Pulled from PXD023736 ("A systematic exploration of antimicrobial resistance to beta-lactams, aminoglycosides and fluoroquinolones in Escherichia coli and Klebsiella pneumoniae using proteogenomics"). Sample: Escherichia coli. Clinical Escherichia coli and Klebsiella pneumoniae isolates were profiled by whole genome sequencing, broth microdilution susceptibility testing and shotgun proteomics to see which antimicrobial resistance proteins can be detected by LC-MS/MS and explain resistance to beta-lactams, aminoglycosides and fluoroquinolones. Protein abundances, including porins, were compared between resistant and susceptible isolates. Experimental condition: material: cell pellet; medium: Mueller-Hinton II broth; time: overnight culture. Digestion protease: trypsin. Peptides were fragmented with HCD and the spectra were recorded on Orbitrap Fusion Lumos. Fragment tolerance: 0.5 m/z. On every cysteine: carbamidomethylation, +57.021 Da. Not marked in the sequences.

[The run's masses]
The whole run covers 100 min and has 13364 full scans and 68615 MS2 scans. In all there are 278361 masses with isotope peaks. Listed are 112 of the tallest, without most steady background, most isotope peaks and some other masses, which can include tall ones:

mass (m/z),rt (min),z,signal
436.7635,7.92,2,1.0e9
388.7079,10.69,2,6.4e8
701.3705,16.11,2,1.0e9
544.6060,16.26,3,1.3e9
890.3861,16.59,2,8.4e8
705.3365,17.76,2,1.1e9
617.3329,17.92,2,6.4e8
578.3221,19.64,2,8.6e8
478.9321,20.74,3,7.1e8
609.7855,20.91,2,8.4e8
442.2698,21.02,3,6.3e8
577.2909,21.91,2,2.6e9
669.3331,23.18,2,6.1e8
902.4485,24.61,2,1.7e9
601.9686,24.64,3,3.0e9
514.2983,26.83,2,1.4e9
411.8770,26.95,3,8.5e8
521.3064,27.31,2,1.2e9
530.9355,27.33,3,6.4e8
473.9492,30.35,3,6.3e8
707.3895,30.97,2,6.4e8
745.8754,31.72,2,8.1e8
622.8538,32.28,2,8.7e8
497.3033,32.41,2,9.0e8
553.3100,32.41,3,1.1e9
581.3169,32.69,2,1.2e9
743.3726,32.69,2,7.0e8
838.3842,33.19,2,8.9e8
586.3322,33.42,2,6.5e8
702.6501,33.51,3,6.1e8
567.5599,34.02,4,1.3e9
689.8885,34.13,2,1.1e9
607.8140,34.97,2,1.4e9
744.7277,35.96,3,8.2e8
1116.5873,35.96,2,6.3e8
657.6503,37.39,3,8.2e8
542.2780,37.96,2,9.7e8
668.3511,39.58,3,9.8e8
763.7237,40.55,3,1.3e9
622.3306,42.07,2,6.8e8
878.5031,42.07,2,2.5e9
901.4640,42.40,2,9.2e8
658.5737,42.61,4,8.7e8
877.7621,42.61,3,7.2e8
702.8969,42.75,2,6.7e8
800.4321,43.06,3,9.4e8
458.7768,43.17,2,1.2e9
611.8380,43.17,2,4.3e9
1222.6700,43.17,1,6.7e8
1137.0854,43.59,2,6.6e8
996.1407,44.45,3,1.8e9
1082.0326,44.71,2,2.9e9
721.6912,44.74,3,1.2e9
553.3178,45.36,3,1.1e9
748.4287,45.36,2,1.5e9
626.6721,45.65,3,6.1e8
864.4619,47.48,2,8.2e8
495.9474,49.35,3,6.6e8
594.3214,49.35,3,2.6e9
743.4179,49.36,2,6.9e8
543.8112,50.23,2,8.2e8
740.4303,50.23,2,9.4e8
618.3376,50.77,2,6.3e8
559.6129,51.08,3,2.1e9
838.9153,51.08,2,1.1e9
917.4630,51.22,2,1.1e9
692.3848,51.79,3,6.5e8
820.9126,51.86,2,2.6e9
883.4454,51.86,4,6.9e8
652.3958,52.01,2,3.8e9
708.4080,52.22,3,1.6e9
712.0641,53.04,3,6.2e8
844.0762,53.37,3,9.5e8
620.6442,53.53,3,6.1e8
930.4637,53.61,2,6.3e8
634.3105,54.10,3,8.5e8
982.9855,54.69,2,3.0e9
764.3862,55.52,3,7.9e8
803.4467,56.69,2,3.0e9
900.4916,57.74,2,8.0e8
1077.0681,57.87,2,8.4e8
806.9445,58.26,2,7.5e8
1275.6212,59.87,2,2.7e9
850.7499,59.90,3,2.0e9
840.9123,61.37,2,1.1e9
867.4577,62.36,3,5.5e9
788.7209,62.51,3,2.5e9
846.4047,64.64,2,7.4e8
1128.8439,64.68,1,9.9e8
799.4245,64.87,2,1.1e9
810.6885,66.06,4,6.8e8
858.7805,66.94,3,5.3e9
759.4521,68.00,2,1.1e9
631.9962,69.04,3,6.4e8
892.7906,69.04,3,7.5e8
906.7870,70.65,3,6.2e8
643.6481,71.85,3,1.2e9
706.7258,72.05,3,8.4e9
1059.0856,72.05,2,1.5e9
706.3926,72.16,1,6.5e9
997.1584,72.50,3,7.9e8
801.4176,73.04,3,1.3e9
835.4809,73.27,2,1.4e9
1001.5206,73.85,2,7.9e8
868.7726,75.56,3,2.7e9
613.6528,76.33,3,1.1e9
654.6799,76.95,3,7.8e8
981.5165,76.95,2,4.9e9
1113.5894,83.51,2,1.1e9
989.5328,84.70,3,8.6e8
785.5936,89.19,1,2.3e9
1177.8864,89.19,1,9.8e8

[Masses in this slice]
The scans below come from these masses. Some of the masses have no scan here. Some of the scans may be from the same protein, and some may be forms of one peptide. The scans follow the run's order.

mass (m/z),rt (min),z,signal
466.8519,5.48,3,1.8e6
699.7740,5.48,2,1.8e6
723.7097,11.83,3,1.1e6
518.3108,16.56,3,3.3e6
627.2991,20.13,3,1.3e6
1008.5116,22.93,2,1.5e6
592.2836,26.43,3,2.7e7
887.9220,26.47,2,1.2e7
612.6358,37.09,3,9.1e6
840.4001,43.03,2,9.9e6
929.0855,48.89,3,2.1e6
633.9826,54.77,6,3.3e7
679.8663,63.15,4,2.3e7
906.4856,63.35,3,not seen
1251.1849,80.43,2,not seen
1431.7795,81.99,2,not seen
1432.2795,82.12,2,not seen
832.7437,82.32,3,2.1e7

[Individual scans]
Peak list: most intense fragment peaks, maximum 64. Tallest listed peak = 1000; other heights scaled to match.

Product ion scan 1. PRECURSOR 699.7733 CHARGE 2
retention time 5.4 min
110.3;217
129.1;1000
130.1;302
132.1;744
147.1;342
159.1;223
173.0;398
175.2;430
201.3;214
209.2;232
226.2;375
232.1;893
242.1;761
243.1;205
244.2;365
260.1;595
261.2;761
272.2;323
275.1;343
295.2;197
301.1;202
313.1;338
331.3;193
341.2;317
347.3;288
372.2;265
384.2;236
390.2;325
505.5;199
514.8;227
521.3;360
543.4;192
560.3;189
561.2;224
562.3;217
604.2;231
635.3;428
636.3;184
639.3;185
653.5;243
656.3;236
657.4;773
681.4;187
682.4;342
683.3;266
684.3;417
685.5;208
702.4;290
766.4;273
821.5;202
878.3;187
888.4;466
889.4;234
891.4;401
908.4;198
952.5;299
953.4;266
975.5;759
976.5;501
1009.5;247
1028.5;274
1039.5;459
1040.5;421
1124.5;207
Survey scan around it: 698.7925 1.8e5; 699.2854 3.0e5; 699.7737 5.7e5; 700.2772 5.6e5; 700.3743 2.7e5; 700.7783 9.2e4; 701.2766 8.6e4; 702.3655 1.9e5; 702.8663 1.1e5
Explained peaks:
147.1 → y1+ +K
261.2 → y2+ +N
390.2 → y3+ +E
521.3 → y4+ +M
684.3 → y5+ +Y
821.5 → y6+ +H
908.4 → y7+ +S
1009.5 → y8+ +T
1124.5 → y9+ +D
275.1 → b2+ +NC
878.3 → b7+
129.1 → y1-H2O+
561.2 → b5-NH3+
372.2 → y3-H2O+ or b3-H2O+
505.5 → y8++ or b8++
Sequence: NCDTSHYMENK (confidence 99%)

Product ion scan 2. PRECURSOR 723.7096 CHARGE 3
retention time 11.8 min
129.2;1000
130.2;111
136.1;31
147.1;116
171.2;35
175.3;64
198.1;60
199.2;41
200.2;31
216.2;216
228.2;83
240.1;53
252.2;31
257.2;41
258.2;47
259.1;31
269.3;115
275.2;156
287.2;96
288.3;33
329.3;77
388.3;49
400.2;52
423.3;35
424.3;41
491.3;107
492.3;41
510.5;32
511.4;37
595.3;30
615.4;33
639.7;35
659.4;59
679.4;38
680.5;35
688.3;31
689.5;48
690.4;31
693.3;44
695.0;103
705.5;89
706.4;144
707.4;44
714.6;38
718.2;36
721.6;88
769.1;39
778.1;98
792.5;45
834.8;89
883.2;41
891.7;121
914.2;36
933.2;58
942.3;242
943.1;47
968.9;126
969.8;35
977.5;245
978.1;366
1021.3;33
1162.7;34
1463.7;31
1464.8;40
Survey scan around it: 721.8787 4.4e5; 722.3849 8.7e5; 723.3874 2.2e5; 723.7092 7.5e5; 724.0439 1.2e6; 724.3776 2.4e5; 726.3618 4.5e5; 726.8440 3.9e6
Explained peaks: no assignments
Sequence: unidentified

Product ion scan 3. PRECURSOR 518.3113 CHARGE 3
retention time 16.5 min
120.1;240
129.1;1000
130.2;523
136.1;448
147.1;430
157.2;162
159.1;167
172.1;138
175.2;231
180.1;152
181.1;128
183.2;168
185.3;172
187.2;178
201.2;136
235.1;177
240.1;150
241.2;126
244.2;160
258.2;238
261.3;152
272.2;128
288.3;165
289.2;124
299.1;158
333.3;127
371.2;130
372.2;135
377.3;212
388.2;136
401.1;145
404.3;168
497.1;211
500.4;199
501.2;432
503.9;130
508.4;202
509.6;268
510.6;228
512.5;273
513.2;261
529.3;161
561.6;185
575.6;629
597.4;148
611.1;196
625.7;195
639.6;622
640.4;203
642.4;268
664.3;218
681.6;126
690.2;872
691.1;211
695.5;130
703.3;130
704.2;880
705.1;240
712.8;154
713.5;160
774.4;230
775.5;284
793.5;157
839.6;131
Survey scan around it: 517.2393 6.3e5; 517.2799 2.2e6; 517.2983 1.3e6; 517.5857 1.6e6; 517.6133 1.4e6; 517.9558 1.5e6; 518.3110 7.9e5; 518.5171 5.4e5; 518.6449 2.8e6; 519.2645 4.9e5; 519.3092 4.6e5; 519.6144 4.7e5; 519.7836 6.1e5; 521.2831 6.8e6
Explained peaks:
147.1 → y1+ +K
333.3 → y3+ +GE
404.3 → y4+ +A
703.3 → y7+ +AVE
529.3 → y10++ +TRP
642.4 → y12++ +LL
597.4 → b5+
377.3 → b6++ +R
575.6 → b10++
611.1 → b11++ +A
639.6 → b12++ +G
704.2 → b13++ +E
129.1 → a1+ or y1-H2O+
512.5 → precursor-H2O+++
Sequence: RILLTRPAVEAGEK (confidence 99%)

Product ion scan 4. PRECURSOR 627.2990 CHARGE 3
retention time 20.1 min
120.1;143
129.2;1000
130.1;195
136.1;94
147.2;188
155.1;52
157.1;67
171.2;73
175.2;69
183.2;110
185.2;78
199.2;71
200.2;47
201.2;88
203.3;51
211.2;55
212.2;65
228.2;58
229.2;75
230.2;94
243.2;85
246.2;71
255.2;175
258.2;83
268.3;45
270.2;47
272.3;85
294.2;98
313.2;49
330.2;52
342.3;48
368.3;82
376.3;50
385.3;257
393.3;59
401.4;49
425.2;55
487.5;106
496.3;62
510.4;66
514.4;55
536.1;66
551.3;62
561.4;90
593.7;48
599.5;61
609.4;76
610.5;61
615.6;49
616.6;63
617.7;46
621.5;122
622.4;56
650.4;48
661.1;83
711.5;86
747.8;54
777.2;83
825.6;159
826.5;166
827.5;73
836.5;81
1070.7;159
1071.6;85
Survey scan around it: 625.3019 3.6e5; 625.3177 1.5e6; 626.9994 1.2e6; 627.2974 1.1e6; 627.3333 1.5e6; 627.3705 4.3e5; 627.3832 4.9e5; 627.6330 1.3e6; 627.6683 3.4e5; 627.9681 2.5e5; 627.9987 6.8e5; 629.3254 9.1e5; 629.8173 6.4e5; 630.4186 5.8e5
Explained peaks:
147.2 → y1+ +K
294.2 → y2+ +F
561.4 → y5+ +GPL
836.5 → y7+ +CD
1070.7 → y9+ +PH
747.8 → y12++ +TYC
230.2 → b2+ +TK
650.4 → b6+
129.2 → y1-H2O+
212.2 → b2-H2O+
270.2 → b3-NH3+
368.3 → b4-H2O+
487.5 → y8++ or b5+
621.5 → precursor-H2O+++
120.1 → imm. F
136.1 → imm. Y
1071.6 → y9+ isotope
Sequence: TKGVTYCPHCDGPLFK (confidence 99%)

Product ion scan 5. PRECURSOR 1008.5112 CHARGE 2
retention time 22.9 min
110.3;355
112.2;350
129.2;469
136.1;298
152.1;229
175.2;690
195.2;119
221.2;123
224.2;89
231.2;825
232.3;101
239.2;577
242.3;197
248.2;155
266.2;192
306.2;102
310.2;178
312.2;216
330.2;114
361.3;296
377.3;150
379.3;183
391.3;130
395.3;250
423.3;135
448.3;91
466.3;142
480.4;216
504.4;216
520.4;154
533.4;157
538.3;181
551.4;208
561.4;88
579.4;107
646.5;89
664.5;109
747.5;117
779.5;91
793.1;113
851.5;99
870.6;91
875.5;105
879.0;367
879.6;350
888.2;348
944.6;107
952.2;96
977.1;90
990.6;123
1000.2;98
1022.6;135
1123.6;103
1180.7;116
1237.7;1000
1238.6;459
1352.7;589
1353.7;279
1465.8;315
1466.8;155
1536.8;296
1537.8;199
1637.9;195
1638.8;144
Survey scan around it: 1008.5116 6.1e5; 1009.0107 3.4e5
Explained peaks:
175.2 → y1+ +R
391.3 → y3+ +TD
504.4 → y4+ +I
747.5 → y6+ +NE
875.5 → y7+ +Q
1022.6 → y8+ +F
1123.6 → y9+ +T
1180.7 → y10+ +G
1237.7 → y11+ +G
1352.7 → y12+ +D
1465.8 → y13+ +I
1536.8 → y14+ +A
1637.9 → y15+ +T
888.2 → y16++ +H
952.2 → y17++ +K
242.3 → b2+ +IK
379.3 → b3+ +H
480.4 → b4+ +T
551.4 → b5+ +A
664.5 → b6+ +I
779.5 → b7+ +D
879.0 → y16-H2O++
224.2 → b2-H2O+
361.3 → b3-H2O+
533.4 → b5-H2O+
646.5 → b6-H2O+
110.3 → imm. H
1238.6 → y11+ isotope
1353.7 → y12+ isotope
1466.8 → y13+ isotope
1537.8 → y14+ isotope
1638.8 → y15+ isotope
Sequence: IKHTAIDGGTFQNEITDR (confidence 99%)

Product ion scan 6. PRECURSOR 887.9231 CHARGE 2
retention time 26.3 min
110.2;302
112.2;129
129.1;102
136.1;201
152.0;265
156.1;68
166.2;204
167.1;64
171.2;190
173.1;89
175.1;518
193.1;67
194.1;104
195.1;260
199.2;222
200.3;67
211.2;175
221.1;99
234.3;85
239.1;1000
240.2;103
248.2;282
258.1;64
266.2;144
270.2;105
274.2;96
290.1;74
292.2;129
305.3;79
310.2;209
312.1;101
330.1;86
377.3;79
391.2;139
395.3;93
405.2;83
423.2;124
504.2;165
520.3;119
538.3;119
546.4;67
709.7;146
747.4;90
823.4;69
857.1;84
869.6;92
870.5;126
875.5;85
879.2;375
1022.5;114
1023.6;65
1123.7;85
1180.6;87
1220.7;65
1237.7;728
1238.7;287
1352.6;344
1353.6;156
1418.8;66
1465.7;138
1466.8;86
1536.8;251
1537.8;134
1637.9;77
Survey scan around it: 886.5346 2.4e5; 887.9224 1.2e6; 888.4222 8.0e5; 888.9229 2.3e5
Against scan 5, the neutral mass is about 241.18 Da lighter. Shared peaks include that scan's y8+, y9+, y10+, y11+, y12+, y13+, y14+ and y15+. Moved by the same mass: that scan's b4+ to 239.1 (b2+ here), b5+ to 310.2 (b3+ here), b6+ to 423.2 (b4+ here), b7+ to 538.3 (b5+ here).
Explained peaks:
175.1 → y1+ +R
290.1 → y2+ +D
391.2 → y3+ +T
504.2 → y4+ +I
747.4 → y6+ +NE
875.5 → y7+ +Q
1022.5 → y8+ +F
1123.7 → y9+ +T
1180.6 → y10+ +G
1237.7 → y11+ +G
1352.6 → y12+ +D
1465.7 → y13+ +I
1536.8 → y14+ +A
1637.9 → y15+ +T
239.1 → b2+ +HT
310.2 → b3+ +A
423.2 → b4+ +I
538.3 → b5+ +D
377.3 → b8++ +GGT
1220.7 → y11-NH3+
221.1 → b2-H2O+
292.2 → b3-H2O+
405.2 → b4-H2O+
520.3 → b5-H2O+
211.2 → a2+
395.3 → a4+
879.2 → precursor-H2O++
1023.6 → y8+ isotope
1238.7 → y11+ isotope
1353.6 → y12+ isotope
1466.8 → y13+ isotope
1537.8 → y14+ isotope
Sequence: HTAIDGGTFQNEITDR (confidence 99%)

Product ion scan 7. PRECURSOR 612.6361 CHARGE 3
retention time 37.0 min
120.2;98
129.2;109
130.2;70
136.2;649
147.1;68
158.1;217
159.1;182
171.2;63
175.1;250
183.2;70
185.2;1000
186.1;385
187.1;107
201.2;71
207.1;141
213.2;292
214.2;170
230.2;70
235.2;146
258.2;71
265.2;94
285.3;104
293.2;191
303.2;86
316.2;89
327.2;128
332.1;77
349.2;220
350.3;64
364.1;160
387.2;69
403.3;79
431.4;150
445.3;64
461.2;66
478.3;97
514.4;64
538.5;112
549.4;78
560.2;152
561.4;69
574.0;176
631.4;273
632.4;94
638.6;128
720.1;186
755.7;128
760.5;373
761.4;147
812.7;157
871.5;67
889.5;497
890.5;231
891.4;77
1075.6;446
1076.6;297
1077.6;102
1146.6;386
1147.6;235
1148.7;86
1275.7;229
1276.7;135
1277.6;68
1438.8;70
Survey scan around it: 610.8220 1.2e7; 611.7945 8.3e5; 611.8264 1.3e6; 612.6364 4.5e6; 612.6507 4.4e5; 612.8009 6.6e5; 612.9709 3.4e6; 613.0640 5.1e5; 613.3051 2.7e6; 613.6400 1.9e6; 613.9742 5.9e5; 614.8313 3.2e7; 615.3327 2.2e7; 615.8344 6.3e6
Explained peaks:
175.1 → y1+ +R
303.2 → y2+ +K
431.4 → y3+ +Q
560.2 → y4+ +E
631.4 → y5+ +A
316.2 → y5++
760.5 → y6+ +E
889.5 → y7+ +E
445.3 → y7++
1075.6 → y8+ +W
538.5 → y8++
1146.6 → y9+ +A
574.0 → y9++
1275.7 → y10+ +E
638.6 → y10++
1438.8 → y11+ +Y
720.1 → y11++
755.7 → y12++ +A
812.7 → y13++ +N
213.2 → b2+ +IV
327.2 → b3+ +N
158.1 → y1-NH3+
285.3 → y2-H2O+
871.5 → y7-H2O+
185.2 → a2+
136.2 → imm. Y
159.1 → imm. W
632.4 → y5+ isotope
890.5 → y7+ isotope
1147.6 → y9+ isotope
Sequence: IVNAYEAWEEAEQKR (confidence 99%)

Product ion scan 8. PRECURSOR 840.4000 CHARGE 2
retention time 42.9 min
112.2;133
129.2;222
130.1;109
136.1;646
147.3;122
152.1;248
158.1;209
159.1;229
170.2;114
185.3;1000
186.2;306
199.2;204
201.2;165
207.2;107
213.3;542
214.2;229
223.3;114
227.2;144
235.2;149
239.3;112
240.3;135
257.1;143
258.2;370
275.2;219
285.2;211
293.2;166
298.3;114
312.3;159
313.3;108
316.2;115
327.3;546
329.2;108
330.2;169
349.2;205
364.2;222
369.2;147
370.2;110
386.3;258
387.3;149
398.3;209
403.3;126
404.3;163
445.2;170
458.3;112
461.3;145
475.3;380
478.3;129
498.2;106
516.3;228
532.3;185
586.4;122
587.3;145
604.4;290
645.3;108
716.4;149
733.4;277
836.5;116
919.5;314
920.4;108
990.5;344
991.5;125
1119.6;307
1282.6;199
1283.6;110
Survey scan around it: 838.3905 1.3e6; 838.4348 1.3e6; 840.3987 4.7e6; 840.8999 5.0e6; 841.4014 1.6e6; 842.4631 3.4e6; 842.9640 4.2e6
Compared with scan 7, this peptide measures about 156.10 Da lighter. Recurring here: scan 7's b2+ and b3+. Moved by the same mass: that scan's y2+ to 147.3 (y1+ here), y3+ to 275.2 (y2+ here), y4+ to 404.3 (y3+ here), y5+ to 475.3 (y4+ here), y6+ to 604.4 (y5+ here).
Explained peaks:
147.3 → y1+ +K
275.2 → y2+ +Q
404.3 → y3+ +E
475.3 → y4+ +A
604.4 → y5+ +E
733.4 → y6+ +E
919.5 → y7+ +W
990.5 → y8+ +A
1119.6 → y9+ +E
1282.6 → y10+ +Y
213.3 → b2+ +IV
327.3 → b3+ +N
398.3 → b4+ +A
129.2 → y1-H2O+
257.1 → y2-H2O+
258.2 → y2-NH3+
386.3 → y3-H2O+
458.3 → y4-NH3+
586.4 → y5-H2O+
587.3 → y5-NH3+
716.4 → y6-NH3+
185.3 → a2+
136.1 → imm. Y
159.1 → imm. W
920.4 → y7+ isotope
991.5 → y8+ isotope
1283.6 → y10+ isotope
Sequence: IVNAYEAWEEAEQK (confidence 99%)

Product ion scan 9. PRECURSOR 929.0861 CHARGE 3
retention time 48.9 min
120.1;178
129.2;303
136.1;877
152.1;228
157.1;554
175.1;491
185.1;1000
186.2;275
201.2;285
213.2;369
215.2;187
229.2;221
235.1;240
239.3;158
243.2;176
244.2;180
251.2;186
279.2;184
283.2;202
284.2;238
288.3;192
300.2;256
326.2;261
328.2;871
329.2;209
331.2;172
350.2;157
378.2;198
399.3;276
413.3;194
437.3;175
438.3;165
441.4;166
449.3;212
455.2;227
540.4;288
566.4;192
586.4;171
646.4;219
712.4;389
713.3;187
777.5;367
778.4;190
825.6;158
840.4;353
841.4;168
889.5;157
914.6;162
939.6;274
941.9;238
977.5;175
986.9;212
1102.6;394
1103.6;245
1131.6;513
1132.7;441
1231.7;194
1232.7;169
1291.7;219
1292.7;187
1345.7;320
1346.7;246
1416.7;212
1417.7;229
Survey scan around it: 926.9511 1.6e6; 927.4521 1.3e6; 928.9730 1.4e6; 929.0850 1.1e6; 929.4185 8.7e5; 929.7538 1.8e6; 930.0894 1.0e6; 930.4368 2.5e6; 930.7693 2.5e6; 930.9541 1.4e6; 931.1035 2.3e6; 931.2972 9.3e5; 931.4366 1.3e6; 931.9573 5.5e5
Explained peaks:
175.1 → y1+ +R
235.1 → y3++ +FF
328.2 → y5++ +GE
712.4 → y6+ +G
840.4 → y7+ +Q
977.5 → y8+ +H
1131.6 → y10+ +PG
566.4 → y10++
1291.7 → y11+ +C
646.4 → y11++
777.5 → y13++ +FD
941.9 → y17++
185.1 → b2+ +AL
284.2 → b3+ +V
399.3 → b4+ +D
331.2 → b6++ +YV
157.1 → a2+ or y1-H2O+
120.1 → imm. F
136.1 → imm. Y
713.3 → y6+ isotope
841.4 → y7+ isotope
1132.7 → y10+ isotope
1292.7 → y11+ isotope
Sequence: ALVDYVNQGNSAFDCPGHQGGEFFR (confidence 99%)

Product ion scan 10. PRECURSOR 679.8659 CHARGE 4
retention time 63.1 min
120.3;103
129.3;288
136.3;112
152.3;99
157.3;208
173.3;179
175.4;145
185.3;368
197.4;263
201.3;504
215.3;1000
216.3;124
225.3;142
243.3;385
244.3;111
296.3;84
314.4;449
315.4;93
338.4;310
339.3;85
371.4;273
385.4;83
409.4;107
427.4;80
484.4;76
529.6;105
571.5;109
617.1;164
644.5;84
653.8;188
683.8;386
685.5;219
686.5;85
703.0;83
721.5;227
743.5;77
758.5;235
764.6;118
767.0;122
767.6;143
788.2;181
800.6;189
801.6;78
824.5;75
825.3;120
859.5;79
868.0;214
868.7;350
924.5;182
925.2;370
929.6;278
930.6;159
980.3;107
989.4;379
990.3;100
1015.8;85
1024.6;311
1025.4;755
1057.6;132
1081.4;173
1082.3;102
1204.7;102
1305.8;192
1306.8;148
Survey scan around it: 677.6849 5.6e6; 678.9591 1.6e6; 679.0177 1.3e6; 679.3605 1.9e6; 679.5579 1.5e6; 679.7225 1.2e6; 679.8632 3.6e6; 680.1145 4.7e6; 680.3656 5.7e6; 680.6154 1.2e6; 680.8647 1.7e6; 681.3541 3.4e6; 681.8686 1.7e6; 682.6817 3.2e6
Explained peaks:
175.4 → y1+ +R
371.4 → y3+ +PV
484.4 → y4+ +L
571.5 → y5+ +S
685.5 → y6+ +N
800.6 → y7+ +D
929.6 → y8+ +E
1057.6 → y9+ +K
529.6 → y9++
1204.7 → y10+ +F
1305.8 → y11+ +T
703.0 → y12++ +V
767.0 → y13++ +K
824.5 → y14++ +D
868.0 → y15++ +S
924.5 → y16++ +L
617.1 → y16+++
989.4 → y17++ +E
1024.6 → y18++ +A
683.8 → y18+++
1081.4 → y19++ +I
721.5 → y19+++
243.3 → b2+ +EL
427.4 → b4+ +LA
980.3 → y17-H2O++
1015.8 → y18-H2O++
225.3 → b2-H2O+
338.4 → b3-H2O+
409.4 → b4-H2O+
215.3 → a2+
120.3 → imm. F
686.5 → y6+ isotope
801.6 → y7+ isotope
930.6 → y8+ isotope
1306.8 → y11+ isotope
Sequence: ELLAEIAELSDKVTFKEDNSLPVR (confidence 99%)

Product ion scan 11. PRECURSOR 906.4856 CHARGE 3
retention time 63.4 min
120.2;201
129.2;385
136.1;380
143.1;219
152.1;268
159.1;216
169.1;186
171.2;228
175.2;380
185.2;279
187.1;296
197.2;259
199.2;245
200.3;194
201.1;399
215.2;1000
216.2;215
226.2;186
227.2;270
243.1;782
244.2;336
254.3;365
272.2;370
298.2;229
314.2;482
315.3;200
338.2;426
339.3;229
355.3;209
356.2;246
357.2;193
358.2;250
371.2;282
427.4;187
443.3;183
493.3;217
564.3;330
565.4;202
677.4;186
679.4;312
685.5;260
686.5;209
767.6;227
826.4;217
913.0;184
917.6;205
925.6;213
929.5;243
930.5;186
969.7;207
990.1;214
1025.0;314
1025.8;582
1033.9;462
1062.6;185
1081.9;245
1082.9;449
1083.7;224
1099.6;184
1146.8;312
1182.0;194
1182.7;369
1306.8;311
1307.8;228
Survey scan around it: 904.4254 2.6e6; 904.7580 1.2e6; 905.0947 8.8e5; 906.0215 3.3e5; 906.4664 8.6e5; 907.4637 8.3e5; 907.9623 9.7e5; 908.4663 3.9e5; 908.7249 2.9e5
Compared with scan 10, the neutral mass is about 1.00 Da heavier. The peaks in common include that scan's b2+, b4+, y1+, y3+, y18++ and y19++.
Explained peaks:
175.2 → y1+ +R
371.2 → y3+ +PV
1306.8 → y11+
767.6 → y13++ +KV
1025.0 → y18++
1081.9 → y19++ +I
1182.0 → y21++ +AE
243.1 → b2+ +EL
356.2 → b3+ +L
427.4 → b4+ +A
338.2 → b3-H2O+
215.2 → a2+
120.2 → imm. F
1307.8 → y11+ isotope
Sequence: ELLAEIAELSDKVTFKEDN(deam)SLPVR (confidence 65%) / something unlisted (confidence 35%)

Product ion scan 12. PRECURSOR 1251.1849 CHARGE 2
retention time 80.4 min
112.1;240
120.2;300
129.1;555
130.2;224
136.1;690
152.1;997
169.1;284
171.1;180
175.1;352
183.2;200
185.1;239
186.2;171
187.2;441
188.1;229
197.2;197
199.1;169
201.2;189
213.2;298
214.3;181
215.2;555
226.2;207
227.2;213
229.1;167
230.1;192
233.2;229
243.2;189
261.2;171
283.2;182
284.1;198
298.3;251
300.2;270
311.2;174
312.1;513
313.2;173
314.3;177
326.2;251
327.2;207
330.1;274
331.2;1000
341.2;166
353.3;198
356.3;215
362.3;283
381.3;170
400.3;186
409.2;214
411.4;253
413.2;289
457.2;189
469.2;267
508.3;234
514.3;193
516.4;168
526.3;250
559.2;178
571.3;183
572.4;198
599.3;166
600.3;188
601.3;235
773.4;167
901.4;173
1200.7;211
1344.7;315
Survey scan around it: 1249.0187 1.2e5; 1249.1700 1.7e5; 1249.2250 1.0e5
Explained peaks:
175.1 → y1+ +R
331.2 → y3+ +GV
559.2 → y5+ +LD
773.4 → y7+ +TL
901.4 → y8+ +Q
1200.7 → y11+ +PAM
1344.7 → y13+ +SG
215.2 → b2+ +TI
362.3 → b3+ +F
197.2 → b2-H2O+
457.2 → b4-H2O+
514.3 → b5-H2O+
571.3 → b6-H2O+
187.2 → a2+
120.2 → imm. F
Sequence: TIFIGGGTPSLLSGPAMQTLLDGVR (confidence 90%)

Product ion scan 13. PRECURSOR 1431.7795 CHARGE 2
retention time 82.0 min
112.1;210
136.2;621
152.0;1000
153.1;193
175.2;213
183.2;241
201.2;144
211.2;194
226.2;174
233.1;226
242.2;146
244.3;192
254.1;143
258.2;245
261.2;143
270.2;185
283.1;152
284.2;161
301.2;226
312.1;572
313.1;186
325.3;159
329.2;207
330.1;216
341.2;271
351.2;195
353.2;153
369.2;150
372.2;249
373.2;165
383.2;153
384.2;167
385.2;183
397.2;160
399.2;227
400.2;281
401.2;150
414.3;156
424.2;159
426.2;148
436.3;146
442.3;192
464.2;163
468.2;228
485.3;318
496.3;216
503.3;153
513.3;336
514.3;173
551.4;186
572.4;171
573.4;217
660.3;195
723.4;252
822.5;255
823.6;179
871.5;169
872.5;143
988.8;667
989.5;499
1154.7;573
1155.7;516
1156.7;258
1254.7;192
Explained peaks:
175.2 → y1+ +R
572.4 → y6+
871.5 → y8+ +IW
1154.7 → y11+ +PGE
988.8 → y19++
385.2 → b4+
442.3 → b5+ +G
513.3 → b6+ +A
723.4 → b8+ +LP
270.2 → y2-H2O+
424.2 → b5-H2O+
414.3 → a5+
485.3 → a6+
136.2 → imm. Y
1155.7 → y11+ isotope
Sequence: IAAEGALPYPPGVLCVVPGEIWGGAVLR isolated at M+1 (confidence 80%) / something unlisted (confidence 20%)

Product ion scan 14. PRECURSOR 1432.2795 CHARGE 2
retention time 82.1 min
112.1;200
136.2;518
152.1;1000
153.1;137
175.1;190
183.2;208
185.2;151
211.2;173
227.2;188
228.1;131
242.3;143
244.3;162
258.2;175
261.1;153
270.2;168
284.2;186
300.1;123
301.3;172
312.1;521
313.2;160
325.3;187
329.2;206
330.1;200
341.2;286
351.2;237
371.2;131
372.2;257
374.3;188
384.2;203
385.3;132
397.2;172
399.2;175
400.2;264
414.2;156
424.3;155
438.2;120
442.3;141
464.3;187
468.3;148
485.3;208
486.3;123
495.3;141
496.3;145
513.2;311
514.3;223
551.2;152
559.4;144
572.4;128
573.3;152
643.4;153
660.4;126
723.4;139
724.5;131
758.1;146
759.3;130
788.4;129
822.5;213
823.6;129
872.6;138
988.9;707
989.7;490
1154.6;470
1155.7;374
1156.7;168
Explained peaks:
175.1 → y1+ +R
572.4 → y6+
1154.6 → y11+
988.9 → y19++
185.2 → b2+ +IA
442.3 → b5+ +AEG
513.2 → b6+ +A
723.4 → b8+ +LP
270.2 → y2-H2O+
424.3 → b5-H2O+
495.3 → b6-H2O+
414.2 → a5+
485.3 → a6+
136.2 → imm. Y
1155.7 → y11+ isotope
Sequence: IAAEGALPYPPGVLCVVPGEIWGGAVLR isolated at M+2 (confidence 90%)

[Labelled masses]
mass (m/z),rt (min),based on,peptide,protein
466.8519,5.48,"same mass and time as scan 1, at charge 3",NCDTSHYMENK,dadA
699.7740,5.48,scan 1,NCDTSHYMENK,dadA
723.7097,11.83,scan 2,unassigned,-
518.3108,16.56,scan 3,RILLTRPAVEAGEK,ybeZ
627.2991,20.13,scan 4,TKGVTYCPHCDGPLFK,ahpF
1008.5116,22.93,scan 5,IKHTAIDGGTFQNEITDR,ahpF
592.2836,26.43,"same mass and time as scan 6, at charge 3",HTAIDGGTFQNEITDR,ahpF
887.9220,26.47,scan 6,HTAIDGGTFQNEITDR,ahpF
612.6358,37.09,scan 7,IVNAYEAWEEAEQKR,ybeZ
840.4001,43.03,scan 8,IVNAYEAWEEAEQK,ybeZ
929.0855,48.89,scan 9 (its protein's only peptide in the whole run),ALVDYVNQGNSAFDCPGHQGGEFFR,speF (rests on one peptide)
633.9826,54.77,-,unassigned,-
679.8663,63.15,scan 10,ELLAEIAELSDKVTFKEDNSLPVR,ahpF
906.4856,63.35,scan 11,ELLAEIAELSDKVTFKEDN(deam)SLPVR (uncertain),"ahpF, if the peptide is right"
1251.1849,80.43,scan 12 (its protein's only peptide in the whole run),TIFIGGGTPSLLSGPAMQTLLDGVR,hemW (rests on one peptide)
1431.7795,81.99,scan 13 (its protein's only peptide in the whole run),IAAEGALPYPPGVLCVVPGEIWGGAVLR isolated at M+1 (uncertain),"speF, if the peptide is right (rests on one peptide)"
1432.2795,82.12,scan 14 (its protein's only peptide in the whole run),IAAEGALPYPPGVLCVVPGEIWGGAVLR isolated at M+2,speF (rests on one peptide)
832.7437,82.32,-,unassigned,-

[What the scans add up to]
- Scans 3, 7 and 8: 3 peptides of PhoH-like protein (ybeZ, P0A9K5). These scans cover residues 167-180 and 316-330 of its 346 residues.
- Scans 4, 5, 6 and 10: 4 peptides of Alkyl hydroperoxide reductase subunit F (ahpF, P35340). These scans cover residues 38-61, 149-166 and 339-354 of its 521 residues. Scan 11 may belong here too.
- Scans 9 and 14: 2 peptides of Inducible ornithine decarboxylase (speF, P24169). These scans cover residues 114-138 and 652-679 of its 732 residues. Scan 13 may belong here too.